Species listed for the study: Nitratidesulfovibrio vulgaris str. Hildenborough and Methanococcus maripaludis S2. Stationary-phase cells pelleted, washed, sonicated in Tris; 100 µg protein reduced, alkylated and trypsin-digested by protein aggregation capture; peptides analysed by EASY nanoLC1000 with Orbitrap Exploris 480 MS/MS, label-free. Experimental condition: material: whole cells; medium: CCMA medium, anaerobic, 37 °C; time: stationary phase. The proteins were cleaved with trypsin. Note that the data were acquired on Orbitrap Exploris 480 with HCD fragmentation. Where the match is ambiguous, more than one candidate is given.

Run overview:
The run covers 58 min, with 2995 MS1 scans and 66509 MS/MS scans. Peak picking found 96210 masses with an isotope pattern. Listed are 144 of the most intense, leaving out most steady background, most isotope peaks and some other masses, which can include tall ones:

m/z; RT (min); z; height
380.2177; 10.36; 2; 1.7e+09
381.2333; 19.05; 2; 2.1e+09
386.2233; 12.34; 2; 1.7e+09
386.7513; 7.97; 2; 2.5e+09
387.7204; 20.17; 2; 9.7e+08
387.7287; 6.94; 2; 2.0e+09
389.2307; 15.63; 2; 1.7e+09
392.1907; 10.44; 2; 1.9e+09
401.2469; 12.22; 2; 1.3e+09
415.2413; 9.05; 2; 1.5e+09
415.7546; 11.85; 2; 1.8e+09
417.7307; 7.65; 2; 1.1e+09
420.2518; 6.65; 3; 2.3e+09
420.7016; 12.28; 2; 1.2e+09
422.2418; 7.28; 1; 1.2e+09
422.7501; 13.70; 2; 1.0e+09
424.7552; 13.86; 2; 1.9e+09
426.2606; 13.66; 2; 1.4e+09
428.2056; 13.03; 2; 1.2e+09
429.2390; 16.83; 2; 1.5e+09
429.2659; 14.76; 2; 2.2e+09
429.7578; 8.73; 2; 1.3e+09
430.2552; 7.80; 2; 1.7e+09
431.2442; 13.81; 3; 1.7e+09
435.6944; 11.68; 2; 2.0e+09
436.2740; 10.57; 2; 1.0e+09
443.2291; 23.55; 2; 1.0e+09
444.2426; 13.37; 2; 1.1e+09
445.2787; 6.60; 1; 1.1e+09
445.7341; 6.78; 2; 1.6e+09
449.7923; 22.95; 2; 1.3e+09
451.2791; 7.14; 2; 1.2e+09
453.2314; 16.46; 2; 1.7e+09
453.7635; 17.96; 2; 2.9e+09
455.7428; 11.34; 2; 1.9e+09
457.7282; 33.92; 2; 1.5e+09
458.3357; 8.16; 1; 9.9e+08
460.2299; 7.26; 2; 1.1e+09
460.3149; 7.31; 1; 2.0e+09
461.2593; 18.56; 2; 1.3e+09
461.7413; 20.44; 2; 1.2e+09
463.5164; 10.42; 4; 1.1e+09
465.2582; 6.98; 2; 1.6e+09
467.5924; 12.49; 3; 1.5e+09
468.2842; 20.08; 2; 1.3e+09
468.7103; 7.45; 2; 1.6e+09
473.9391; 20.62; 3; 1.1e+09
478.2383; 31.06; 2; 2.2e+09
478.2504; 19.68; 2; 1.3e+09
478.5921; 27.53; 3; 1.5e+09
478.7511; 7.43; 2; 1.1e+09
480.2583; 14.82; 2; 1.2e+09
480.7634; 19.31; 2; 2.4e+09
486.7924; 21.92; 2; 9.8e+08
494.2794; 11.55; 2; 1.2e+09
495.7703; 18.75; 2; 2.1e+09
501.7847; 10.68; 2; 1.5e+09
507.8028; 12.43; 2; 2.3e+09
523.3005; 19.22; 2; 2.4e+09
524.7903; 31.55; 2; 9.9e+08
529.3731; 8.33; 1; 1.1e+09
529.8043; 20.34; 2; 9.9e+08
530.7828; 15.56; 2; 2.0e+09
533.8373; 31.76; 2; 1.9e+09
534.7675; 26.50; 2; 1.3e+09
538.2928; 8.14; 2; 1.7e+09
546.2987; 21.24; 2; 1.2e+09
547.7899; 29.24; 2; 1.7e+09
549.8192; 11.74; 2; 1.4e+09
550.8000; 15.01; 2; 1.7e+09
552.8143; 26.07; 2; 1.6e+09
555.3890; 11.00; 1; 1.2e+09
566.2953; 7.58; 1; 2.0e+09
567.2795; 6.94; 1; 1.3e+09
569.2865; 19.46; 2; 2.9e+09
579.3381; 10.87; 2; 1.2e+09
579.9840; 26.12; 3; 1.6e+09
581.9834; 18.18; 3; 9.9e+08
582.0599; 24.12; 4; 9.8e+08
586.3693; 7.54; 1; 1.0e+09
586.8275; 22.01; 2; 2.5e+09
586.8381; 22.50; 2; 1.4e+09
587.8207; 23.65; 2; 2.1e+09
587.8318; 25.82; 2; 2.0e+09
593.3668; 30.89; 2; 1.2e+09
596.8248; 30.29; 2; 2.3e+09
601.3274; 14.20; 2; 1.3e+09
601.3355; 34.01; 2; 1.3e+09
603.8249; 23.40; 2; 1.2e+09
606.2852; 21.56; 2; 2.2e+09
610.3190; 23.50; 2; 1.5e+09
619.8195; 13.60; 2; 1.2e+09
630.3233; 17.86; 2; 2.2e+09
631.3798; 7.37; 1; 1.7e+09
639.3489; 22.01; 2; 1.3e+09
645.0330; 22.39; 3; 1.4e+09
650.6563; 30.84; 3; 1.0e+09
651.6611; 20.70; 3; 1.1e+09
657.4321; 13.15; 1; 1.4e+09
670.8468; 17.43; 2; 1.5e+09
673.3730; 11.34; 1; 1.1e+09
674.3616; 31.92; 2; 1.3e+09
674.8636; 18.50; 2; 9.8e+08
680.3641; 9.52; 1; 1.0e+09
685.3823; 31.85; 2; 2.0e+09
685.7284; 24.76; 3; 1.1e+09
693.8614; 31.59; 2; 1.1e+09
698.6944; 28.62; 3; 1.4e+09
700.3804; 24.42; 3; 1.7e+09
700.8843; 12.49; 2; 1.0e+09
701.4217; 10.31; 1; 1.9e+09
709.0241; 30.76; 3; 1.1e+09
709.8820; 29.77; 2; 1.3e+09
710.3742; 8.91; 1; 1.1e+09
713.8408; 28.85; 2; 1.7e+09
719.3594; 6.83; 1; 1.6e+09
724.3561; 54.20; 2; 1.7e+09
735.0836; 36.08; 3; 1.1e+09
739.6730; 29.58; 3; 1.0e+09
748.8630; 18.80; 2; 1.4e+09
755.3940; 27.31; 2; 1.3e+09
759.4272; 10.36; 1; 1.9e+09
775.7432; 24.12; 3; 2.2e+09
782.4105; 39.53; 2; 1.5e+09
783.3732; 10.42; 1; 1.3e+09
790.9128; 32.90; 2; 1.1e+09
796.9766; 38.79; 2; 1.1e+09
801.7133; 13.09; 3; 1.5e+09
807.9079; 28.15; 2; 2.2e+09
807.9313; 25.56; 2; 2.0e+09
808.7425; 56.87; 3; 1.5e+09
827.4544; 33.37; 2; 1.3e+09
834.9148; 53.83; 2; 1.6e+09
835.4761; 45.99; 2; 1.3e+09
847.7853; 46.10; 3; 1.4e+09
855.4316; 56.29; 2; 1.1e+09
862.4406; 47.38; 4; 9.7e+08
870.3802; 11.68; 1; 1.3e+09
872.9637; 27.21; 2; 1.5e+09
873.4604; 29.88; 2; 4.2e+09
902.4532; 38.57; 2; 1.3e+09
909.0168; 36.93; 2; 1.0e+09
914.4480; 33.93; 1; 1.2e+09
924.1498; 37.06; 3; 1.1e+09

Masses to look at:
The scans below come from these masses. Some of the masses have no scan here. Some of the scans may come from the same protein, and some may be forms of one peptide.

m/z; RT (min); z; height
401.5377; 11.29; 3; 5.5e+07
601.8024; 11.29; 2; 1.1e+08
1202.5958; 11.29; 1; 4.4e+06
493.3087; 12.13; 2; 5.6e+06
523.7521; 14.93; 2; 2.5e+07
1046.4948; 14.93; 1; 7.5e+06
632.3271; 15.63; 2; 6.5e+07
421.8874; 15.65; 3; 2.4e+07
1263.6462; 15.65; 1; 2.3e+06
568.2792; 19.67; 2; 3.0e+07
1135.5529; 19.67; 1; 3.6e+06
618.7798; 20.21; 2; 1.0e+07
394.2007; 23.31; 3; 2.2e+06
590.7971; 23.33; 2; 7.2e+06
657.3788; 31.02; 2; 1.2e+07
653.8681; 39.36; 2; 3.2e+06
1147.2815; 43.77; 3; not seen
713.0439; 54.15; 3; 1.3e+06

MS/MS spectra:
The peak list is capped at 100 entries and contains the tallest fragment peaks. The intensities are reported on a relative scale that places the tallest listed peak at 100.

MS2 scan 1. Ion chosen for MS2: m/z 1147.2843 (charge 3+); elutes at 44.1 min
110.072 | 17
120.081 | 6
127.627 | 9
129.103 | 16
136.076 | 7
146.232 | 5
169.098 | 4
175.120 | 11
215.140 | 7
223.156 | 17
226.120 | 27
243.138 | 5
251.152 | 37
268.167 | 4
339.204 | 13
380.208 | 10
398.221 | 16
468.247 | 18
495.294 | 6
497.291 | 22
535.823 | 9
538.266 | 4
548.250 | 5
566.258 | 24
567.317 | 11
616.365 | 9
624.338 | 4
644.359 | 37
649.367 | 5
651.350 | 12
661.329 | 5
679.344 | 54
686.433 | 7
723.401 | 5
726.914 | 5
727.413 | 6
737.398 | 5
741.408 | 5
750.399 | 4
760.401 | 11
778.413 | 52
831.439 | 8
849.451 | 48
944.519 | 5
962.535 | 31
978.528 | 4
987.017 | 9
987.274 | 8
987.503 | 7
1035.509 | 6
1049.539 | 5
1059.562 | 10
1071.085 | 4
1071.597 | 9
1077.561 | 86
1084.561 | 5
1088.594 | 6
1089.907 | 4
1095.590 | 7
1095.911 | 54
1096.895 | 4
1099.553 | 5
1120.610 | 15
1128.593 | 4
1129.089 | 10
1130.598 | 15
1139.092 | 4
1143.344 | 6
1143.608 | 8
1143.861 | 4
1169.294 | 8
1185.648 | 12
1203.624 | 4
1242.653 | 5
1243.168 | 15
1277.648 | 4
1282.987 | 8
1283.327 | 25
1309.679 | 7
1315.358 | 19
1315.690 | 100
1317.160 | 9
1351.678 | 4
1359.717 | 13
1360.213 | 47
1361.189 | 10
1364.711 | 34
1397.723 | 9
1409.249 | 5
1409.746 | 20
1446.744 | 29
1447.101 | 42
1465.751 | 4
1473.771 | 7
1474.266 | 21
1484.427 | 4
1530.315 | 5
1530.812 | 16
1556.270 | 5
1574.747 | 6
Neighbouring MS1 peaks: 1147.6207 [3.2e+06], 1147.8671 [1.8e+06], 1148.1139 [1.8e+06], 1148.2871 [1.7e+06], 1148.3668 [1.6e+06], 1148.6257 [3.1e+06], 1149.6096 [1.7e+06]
Proposed sequence: no reliable match

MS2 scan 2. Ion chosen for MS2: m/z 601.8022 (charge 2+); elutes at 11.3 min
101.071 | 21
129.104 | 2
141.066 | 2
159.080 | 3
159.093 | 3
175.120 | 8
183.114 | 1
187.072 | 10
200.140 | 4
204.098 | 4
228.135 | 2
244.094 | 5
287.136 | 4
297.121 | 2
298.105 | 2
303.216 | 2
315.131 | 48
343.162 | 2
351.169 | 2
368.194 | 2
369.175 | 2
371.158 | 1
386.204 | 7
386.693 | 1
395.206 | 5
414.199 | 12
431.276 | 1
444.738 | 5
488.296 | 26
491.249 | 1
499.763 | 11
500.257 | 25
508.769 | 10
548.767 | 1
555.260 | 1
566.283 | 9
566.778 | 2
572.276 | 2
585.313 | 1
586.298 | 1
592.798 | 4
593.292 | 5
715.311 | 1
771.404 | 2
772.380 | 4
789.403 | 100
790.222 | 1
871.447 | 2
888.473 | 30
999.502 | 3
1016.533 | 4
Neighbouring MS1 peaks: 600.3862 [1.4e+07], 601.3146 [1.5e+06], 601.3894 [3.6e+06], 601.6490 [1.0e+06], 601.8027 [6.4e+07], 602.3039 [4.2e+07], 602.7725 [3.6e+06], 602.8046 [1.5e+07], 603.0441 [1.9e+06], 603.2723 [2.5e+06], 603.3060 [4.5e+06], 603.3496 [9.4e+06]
Proposed sequence: ADQVWDGQKR (firm)
Marked peaks:
  101.071 immonium Q
  159.093 immonium W
  175.120 y1
  187.072 b2
  200.140 internal-QV-CO
  228.135 internal-QV
  244.094 internal-DQ
  287.136 a3
  297.121 b3-H2O
  298.105 b3-NH3
  303.216 y2
  315.131 b3
  343.162 internal-DQV
  386.204 y6-H2O 2+
  386.693 y6-NH3 2+
  395.206 y6 2+
  414.199 b4
  431.276 y3
  444.738 y7 2+
  488.296 y4
  499.763 y8-H2O 2+
  500.257 y8-NH3 2+
  508.769 y8 2+
  566.283 y9 2+
  585.313 y5-H2O
  586.298 y5-NH3
  592.798 prec-H2O 2+
  593.292 prec-NH3 2+
  715.311 b6
  772.380 y6-NH3
  789.403 y6
  871.447 y7-NH3
  888.473 y7
  999.502 y8-NH3
  1016.533 y8

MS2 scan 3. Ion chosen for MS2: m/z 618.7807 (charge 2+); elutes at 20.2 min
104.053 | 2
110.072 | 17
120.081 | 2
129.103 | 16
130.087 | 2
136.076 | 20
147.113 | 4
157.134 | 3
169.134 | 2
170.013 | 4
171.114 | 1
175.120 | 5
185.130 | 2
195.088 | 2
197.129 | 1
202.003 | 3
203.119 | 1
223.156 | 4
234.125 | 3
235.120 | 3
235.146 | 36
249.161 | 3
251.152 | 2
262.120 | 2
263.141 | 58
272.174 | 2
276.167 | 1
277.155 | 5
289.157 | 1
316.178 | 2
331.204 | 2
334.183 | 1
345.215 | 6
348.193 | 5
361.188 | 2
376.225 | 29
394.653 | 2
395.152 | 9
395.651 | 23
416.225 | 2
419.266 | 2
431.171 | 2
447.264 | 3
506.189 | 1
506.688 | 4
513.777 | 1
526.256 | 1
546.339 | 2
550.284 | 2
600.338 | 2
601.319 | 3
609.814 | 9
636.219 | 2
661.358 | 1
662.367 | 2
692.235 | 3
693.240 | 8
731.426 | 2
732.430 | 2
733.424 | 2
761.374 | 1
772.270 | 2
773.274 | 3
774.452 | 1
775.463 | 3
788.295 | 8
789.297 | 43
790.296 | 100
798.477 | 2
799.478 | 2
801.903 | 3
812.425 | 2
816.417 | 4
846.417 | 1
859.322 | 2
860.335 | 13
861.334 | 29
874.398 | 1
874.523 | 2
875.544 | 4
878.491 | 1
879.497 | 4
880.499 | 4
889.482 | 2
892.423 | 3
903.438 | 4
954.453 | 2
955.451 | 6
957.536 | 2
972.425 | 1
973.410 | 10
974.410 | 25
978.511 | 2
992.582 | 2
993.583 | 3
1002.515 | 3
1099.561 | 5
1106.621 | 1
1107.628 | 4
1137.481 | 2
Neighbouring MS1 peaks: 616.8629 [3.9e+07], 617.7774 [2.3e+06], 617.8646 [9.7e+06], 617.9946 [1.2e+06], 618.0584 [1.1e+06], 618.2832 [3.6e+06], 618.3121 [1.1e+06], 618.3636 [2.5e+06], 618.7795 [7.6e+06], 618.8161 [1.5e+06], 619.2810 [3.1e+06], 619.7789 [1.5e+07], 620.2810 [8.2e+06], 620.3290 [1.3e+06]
Proposed sequence: no reliable match

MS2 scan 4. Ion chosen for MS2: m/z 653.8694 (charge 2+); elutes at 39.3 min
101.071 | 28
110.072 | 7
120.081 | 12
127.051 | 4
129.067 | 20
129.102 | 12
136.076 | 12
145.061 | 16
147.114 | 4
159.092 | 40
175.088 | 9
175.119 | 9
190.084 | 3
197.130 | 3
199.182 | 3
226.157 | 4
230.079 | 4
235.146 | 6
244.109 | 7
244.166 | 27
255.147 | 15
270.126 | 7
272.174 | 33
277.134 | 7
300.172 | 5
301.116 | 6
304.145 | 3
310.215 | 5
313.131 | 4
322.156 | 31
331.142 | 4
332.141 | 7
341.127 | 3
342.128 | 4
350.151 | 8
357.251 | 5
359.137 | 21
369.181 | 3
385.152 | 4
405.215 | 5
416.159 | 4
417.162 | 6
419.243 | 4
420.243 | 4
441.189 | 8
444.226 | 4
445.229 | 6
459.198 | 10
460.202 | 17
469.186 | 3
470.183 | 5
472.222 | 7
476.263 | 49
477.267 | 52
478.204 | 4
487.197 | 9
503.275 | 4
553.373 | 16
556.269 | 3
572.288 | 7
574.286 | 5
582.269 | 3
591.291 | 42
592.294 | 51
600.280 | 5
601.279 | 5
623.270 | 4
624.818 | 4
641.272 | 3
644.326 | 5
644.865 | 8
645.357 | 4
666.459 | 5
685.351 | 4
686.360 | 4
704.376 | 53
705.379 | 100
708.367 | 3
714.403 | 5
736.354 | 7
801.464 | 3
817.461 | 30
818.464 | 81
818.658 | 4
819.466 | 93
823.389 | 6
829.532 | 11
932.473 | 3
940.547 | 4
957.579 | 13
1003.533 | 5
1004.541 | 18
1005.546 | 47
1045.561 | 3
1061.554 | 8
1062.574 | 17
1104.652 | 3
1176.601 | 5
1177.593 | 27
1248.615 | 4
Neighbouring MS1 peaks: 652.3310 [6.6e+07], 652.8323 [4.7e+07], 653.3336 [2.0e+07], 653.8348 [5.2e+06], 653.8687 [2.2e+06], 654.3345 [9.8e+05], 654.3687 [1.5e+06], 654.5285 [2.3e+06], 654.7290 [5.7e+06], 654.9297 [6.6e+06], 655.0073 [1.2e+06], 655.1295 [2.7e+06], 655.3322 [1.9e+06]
Proposed sequence: W(ox)FQYLPVLPK (fair)
Marked peaks:
  101.071 immonium Q
  120.081 immonium F
  129.102 y1-H2O
  136.076 immonium Y
  147.114 y1
  159.092 immonium W
  175.088 a1
  226.157 y2-H2O
  244.166 y2
  322.156 a2
  332.141 b2-H2O
  350.151 b2
  357.251 y3
  460.202 b3-H2O
  478.204 b3
  553.373 y5
  623.270 b4-H2O
  641.272 b4
  644.865 prec-H2O 2+
  645.357 prec-NH3 2+
  666.459 y6
  736.354 b5-H2O
  829.532 y7
  932.473 b7-H2O
  940.547 y8-NH3
  957.579 y8
  1045.561 b8-H2O
  1104.652 y9

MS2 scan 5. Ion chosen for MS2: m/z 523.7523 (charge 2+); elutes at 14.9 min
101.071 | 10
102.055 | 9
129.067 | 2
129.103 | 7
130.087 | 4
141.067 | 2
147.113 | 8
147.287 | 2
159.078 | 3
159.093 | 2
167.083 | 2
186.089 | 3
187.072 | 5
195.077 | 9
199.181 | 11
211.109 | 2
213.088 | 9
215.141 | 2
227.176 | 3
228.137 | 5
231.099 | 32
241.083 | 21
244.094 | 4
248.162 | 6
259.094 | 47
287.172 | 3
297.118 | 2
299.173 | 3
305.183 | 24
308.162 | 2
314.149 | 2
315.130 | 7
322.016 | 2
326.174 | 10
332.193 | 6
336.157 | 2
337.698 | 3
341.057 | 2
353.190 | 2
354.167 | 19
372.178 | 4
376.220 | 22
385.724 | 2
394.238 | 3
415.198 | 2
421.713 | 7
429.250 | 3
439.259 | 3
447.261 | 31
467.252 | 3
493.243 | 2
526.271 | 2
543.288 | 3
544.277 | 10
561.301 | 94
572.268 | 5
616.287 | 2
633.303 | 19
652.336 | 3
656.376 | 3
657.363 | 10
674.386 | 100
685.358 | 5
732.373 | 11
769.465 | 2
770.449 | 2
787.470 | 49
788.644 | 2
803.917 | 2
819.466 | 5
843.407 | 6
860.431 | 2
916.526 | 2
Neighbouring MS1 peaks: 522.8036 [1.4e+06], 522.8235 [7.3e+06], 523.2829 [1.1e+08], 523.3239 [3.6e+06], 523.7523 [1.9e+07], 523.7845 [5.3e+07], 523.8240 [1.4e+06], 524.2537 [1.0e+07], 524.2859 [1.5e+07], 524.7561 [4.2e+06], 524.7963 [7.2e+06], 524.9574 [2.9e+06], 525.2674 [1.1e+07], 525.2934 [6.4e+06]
Against scan 2, the neutral mass is about 156.10 Da lighter. The peaks in common include that scan's b2 and b3. Moved by the same mass: that scan's y2 to 147.113 (y1 here), y4 to 332.193 (y3 here), y6 to 633.303 (y5 here), y7 to 732.373 (y6 here), y8 to 860.431 (y7 here).
Proposed sequence: ADQVWDGQK (good)
Marked peaks:
  101.071 immonium Q
  129.103 y1-H2O
  130.087 y1-NH3
  147.113 y1
  159.078 a2
  159.093 immonium W
  187.072 b2
  297.118 b3-H2O
  315.130 b3
  332.193 y3
  421.713 y7-H2O 2+
  633.303 y5
  732.373 y6
  843.407 y7-NH3
  860.431 y7
Probably mixed in: EEILNAAGTK, charge 2, m/z 523.29; its peaks: y2 248.162, b2 259.094, y3 305.183, b3 372.178, y4 376.220, y6 561.301, y7 674.386, y8 787.470

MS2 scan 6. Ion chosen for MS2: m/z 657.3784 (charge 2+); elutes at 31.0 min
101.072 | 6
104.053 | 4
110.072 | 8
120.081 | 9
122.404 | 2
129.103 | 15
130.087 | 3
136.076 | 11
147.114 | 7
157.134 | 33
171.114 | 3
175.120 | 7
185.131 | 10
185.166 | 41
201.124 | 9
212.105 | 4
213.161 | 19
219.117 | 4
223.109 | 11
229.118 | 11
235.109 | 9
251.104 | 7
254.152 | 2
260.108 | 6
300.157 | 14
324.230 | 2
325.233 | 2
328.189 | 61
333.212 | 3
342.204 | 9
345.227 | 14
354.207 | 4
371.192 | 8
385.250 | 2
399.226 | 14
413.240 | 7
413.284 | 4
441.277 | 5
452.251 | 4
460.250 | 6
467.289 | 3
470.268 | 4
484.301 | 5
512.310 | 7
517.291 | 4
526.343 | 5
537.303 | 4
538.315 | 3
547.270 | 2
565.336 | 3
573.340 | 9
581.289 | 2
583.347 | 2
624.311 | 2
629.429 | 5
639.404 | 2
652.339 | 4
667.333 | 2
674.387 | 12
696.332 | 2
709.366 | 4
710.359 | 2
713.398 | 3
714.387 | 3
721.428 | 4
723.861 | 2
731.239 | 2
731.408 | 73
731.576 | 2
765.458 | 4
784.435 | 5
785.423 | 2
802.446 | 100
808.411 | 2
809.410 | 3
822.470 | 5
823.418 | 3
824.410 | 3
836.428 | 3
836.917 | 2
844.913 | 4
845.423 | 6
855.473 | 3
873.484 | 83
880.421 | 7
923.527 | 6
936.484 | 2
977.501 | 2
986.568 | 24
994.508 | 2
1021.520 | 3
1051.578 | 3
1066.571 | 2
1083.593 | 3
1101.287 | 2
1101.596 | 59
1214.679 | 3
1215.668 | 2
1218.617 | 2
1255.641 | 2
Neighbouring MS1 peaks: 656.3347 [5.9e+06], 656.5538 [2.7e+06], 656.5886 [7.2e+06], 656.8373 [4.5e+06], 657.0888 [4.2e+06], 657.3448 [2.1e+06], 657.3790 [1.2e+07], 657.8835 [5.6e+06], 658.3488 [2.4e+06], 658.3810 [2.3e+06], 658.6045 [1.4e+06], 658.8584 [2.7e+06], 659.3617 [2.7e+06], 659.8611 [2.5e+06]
Proposed sequence: VLDLAAGTLDVAR (firm)
Marked peaks:
  157.134 internal-LA-CO
  171.114 internal-VA
  175.120 y1
  185.131 internal-LA
  185.166 a2
  201.124 internal-LD-CO
  213.161 b2
  229.118 internal-LD
  300.157 internal-DLA
  328.189 b3
  342.204 internal-LDL
  345.227 y3
  371.192 internal-DLAA
  399.226 internal-LDVA
  413.240 internal-LDLA
  441.277 b4
  460.250 y4
  512.310 b5
  565.336 b6-H2O
  573.340 y5
  583.347 b6
  674.387 y6
  713.398 y7-H2O
  714.387 y7-NH3
  731.408 y7
  784.435 y8-H2O
  785.423 y8-NH3
  802.446 y8
  855.473 y9-H2O
  873.484 y9
  986.568 y10
  1083.593 y11-H2O
  1101.596 y11
  1214.679 y12

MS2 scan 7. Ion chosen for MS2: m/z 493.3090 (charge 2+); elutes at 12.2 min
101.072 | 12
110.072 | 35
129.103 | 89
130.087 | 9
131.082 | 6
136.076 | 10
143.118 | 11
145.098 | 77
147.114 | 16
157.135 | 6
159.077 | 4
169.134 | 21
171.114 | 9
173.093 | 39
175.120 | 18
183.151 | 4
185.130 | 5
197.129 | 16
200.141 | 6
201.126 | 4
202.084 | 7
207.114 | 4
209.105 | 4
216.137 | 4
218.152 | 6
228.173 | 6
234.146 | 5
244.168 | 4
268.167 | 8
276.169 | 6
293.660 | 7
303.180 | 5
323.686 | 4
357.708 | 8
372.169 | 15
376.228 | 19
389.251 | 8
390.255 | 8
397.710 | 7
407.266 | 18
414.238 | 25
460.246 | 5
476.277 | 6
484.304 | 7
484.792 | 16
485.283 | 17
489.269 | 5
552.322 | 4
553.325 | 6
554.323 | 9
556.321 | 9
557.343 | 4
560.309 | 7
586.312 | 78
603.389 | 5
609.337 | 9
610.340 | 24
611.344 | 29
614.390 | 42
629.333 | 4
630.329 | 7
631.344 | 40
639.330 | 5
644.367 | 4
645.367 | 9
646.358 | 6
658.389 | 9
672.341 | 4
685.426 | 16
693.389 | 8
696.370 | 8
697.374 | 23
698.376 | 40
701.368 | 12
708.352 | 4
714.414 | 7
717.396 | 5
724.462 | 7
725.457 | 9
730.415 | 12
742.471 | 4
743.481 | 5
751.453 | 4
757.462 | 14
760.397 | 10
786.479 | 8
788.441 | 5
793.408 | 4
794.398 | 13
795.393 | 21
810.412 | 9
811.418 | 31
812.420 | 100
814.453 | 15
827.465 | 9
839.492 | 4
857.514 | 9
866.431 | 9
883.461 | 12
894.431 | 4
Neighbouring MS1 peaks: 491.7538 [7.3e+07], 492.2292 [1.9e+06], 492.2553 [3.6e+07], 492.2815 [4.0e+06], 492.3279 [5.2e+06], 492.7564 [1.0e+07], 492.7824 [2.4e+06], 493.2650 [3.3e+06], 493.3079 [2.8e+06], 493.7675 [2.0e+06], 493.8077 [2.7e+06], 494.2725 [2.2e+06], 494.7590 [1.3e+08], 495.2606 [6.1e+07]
Proposed sequence: no reliable match

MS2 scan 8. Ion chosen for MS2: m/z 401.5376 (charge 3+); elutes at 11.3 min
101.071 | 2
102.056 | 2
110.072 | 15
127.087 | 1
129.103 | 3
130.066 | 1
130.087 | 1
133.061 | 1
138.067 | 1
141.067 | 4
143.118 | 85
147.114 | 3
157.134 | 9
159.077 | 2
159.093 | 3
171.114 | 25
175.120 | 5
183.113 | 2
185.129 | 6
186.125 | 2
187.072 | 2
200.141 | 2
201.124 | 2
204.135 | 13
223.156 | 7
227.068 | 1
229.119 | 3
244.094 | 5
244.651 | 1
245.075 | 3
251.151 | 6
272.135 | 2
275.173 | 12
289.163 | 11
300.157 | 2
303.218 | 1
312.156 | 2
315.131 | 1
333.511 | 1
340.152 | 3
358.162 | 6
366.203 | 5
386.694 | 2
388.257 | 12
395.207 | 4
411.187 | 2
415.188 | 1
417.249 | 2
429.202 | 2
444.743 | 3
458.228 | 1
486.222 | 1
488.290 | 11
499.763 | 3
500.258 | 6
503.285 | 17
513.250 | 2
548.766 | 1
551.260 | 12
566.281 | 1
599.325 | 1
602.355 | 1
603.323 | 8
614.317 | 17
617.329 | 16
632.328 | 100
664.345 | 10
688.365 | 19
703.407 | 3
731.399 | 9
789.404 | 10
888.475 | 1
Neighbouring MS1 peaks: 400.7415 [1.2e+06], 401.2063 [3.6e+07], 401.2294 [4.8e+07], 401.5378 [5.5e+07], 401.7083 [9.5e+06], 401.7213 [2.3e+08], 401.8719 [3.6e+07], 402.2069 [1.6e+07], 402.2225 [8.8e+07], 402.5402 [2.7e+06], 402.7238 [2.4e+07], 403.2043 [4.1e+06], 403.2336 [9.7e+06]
Same neutral mass as scan 2, at another charge and at about the same time. The peaks in common include scan 2's y1, y2, y4, y6, y6 2+, y7, y7 2+ and y9 2+.
Proposed sequence: ADQVWDGQKR (good)
Marked peaks:
  101.071 immonium Q
  159.077 a2
  159.093 immonium W
  175.120 y1
  187.072 b2
  244.651 y4 2+
  303.218 y2
  315.131 b3
  386.694 y6-NH3 2+
  395.207 y6 2+
  444.743 y7 2+
  488.290 y4
  499.763 y8-H2O 2+
  500.258 y8-NH3 2+
  566.281 y9 2+
  603.323 y5
  789.404 y6
  888.475 y7
Probably mixed in: AVEDLAGK, charge 2, m/z 401.72; its peaks: y1 147.114, b2 171.114, y2 204.135, y3 275.173, b3 300.157, y4 388.257, y5 503.285, y6 632.328, y7 731.399

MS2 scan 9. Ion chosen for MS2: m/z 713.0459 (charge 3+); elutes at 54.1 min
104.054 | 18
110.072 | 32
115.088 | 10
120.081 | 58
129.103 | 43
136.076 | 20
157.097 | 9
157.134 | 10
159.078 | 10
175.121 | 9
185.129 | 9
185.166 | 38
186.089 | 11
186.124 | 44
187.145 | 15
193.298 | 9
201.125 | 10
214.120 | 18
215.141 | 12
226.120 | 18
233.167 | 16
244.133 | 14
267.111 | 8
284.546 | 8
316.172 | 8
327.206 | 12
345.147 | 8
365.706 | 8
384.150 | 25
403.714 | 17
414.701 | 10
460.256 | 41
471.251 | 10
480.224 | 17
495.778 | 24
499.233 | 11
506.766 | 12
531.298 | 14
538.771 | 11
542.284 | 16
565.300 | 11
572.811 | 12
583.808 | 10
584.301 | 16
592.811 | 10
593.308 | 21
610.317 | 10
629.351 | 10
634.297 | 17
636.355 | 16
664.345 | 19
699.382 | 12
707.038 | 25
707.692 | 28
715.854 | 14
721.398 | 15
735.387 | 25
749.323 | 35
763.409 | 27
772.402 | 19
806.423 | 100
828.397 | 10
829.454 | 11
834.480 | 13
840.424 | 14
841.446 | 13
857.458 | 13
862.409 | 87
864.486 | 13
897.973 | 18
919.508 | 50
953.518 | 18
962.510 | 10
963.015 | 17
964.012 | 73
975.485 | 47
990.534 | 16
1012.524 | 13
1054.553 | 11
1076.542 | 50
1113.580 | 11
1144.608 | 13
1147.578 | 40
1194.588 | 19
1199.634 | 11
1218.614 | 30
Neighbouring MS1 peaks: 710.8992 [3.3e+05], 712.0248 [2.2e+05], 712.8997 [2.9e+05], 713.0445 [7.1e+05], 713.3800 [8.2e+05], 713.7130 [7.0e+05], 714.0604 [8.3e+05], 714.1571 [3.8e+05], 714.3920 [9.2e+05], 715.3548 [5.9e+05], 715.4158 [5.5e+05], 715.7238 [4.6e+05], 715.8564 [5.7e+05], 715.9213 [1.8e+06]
Proposed sequence: unknown

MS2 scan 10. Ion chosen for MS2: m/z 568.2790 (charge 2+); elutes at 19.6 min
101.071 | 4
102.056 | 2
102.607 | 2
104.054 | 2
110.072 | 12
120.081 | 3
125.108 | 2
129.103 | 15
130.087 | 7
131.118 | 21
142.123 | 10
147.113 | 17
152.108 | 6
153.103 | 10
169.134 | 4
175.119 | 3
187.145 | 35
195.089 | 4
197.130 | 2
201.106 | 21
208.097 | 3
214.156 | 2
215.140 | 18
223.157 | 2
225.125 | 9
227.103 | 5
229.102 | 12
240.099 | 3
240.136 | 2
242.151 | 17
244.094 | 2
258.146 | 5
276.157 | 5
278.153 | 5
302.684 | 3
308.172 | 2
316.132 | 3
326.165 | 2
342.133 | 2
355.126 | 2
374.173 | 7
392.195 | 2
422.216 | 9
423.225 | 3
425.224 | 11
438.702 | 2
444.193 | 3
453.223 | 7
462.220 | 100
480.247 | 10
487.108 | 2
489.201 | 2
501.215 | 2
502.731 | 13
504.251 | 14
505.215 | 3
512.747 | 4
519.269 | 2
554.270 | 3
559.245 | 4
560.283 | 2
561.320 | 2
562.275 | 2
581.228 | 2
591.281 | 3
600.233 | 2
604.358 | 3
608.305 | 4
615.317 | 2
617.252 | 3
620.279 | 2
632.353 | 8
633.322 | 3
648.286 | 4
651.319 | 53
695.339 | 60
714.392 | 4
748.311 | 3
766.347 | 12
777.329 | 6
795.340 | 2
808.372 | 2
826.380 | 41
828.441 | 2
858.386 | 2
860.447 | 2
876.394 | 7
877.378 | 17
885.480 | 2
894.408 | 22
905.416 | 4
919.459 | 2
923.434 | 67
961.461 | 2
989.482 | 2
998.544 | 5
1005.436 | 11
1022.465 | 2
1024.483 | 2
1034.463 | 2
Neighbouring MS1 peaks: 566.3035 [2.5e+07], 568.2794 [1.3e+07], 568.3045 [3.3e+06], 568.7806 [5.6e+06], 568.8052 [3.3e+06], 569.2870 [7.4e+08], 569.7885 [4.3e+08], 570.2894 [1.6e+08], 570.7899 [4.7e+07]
Proposed sequence: LQQDPEFMK (firm)
Marked peaks:
  101.071 immonium Q
  102.056 immonium E
  104.054 immonium M
  120.081 immonium F
  129.103 y1-H2O
  130.087 y1-NH3
  147.113 y1
  214.156 a2
  225.125 b2-NH3
  242.151 b2
  278.153 y2
  326.165 y5 2+
  342.133 internal-DPE
  374.173 internal-PEF
  425.224 y3
  438.702 y7-H2O 2+
  489.201 internal-DPEF
  502.731 y8-H2O 2+
  505.215 internal-PEFM
  554.270 y4
  651.319 y5
  766.347 y6
  876.394 y7-H2O
  877.378 y7-NH3
  894.408 y7
  1005.436 y8-NH3
  1022.465 y8

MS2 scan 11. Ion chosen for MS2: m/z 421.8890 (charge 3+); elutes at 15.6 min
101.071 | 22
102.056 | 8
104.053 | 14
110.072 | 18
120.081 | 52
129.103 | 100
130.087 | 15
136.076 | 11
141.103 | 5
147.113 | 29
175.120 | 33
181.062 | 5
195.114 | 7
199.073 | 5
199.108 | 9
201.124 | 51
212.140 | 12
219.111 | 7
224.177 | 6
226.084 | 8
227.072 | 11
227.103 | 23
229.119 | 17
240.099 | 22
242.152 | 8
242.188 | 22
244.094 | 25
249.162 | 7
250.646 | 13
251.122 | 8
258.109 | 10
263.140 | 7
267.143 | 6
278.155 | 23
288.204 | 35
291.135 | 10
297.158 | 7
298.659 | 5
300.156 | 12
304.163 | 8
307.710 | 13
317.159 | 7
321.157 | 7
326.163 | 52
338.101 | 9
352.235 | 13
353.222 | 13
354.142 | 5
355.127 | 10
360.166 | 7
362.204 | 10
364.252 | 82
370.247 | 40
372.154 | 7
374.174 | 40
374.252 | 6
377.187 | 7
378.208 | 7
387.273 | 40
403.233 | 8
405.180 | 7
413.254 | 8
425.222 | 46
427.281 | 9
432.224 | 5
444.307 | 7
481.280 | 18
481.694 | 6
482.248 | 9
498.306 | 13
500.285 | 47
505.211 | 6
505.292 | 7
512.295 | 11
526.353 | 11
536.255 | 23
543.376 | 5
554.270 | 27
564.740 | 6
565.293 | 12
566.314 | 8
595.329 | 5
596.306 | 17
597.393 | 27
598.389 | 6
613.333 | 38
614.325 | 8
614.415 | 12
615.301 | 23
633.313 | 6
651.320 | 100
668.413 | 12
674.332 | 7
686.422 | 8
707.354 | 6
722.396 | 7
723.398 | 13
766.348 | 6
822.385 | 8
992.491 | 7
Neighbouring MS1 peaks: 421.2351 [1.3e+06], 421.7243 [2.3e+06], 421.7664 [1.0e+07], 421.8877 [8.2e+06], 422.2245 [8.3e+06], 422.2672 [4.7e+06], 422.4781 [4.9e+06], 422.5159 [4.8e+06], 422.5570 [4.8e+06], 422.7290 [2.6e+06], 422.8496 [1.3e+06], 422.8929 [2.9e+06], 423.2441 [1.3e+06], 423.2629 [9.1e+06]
Against scan 10, this peptide measures about 128.10 Da heavier. The peaks in common include that scan's y1, y2, y3, y4, y5, y5 2+ and y6. Shifted by that mass: that scan's b2 to 370.247 (b3 here).
Proposed sequence: KLQQDPEFMK (firm)
Marked peaks:
  101.071 immonium Q
  102.056 immonium E
  104.053 immonium M
  120.081 immonium F
  129.103 y1-H2O
  130.087 y1-NH3
  147.113 y1
  224.177 b2-H2O
  242.188 b2
  278.155 y2
  298.659 b5-NH3 2+
  317.159 y5-H2O 2+
  326.163 y5 2+
  352.235 b3-H2O
  353.222 b3-NH3
  370.247 b3
  372.154 internal-QQD
  374.174 internal-PEF
  425.222 y3
  481.280 b4-NH3
  498.306 b4
  505.211 internal-PEFM
  536.255 y4-H2O
  554.270 y4
  595.329 b5-H2O
  596.306 b5-NH3
  613.333 b5
  633.313 y5-H2O
  651.320 y5
  766.348 y6
Probably mixed in: DIAVLRR, charge 2, m/z 421.77; its peaks: y1 175.120, b2 229.119, b3 300.156, y3 444.307, y4 543.376, y5 614.415, b6 668.413

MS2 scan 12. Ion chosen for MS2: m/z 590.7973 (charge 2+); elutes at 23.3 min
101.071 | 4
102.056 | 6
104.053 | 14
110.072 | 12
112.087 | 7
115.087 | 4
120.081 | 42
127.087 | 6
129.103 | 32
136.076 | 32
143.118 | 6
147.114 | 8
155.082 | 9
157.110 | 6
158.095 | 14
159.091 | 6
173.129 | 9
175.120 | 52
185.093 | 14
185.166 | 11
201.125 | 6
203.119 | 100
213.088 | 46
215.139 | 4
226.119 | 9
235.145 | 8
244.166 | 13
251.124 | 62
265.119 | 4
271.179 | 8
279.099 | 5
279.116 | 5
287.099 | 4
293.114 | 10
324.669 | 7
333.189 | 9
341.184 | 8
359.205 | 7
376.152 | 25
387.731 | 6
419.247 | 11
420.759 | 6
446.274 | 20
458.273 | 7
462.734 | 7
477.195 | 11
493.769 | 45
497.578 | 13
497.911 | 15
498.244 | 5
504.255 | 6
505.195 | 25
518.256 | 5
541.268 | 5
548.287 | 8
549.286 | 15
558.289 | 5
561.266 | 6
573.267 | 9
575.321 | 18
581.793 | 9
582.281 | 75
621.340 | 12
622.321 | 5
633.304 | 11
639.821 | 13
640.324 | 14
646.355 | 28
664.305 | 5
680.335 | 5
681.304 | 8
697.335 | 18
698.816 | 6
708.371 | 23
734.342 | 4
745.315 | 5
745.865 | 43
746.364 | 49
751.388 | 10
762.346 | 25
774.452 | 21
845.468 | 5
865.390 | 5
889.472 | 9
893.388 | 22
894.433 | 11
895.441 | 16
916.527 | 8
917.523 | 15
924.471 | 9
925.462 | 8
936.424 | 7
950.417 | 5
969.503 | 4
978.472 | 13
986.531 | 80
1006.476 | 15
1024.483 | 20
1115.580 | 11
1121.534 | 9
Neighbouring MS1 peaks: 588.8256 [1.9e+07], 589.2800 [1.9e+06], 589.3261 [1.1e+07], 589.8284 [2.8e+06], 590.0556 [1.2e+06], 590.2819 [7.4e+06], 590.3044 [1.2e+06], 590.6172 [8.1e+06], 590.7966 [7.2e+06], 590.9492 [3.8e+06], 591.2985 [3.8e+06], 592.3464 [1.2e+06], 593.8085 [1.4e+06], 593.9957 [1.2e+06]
Proposed sequence: REAFEEMLR (firm)
Marked peaks:
  102.056 immonium E
  104.053 immonium M
  112.087 immonium R-NH3
  120.081 immonium F
  157.110 y1-H2O
  158.095 y1-NH3
  175.120 y1
  271.179 y2-NH3
  419.247 y3
  504.255 b4
  548.287 y4
  581.793 prec-H2O 2+
  582.281 prec-NH3 2+
  633.304 b5
  745.315 b6-NH3
  762.346 b6
  865.390 a7
  893.388 b7
  895.441 y7
  978.472 a8
  1006.476 b8
  1024.483 y8
Probably mixed in: FMPDYEPDKAELASR, charge 3, m/z 590.28; its peaks: b2 279.116, y3 333.189, y4 446.274, y5 575.321, y6 646.355, y7 774.452, y9 986.531, y10 1115.580

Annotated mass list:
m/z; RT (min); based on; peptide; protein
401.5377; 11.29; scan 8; ADQVWDGQKR; nrfA
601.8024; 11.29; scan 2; ADQVWDGQKR; nrfA
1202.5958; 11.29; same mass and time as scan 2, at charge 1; ADQVWDGQKR; nrfA
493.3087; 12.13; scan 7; no label; -
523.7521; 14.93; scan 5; ADQVWDGQK; nrfA
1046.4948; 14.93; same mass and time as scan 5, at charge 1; ADQVWDGQK; nrfA
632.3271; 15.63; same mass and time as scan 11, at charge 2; KLQQDPEFMK; nrfA
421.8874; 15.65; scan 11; KLQQDPEFMK; nrfA
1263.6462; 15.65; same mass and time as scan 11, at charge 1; KLQQDPEFMK; nrfA
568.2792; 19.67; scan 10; LQQDPEFMK; nrfA
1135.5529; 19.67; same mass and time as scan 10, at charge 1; LQQDPEFMK; nrfA
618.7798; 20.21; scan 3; no label; -
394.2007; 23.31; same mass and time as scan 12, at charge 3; REAFEEMLR; ubiE
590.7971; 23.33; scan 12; REAFEEMLR; ubiE
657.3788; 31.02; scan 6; VLDLAAGTLDVAR; ubiE
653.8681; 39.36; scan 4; W(ox)FQYLPVLPK (uncertain); nrfA, if the peptide is right
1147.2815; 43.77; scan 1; no label; -
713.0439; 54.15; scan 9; no label; -

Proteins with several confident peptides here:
- Scans 2, 5, 8, 10 and 11: 4 peptides of Cytochrome c nitrite reductase subunit NrfA (nrfA, Q72EF3, Nitratidesulfovibrio vulgaris). These scans cover residues 486-495 and 509-518 of its 524 residues. Scan 4 may belong here too.
- Scans 6 and 12: 2 peptides of Demethylmenaquinone methyltransferase (ubiE, Q725J9, Nitratidesulfovibrio vulgaris). These scans cover residues 75-87 and 156-164 of its 258 residues.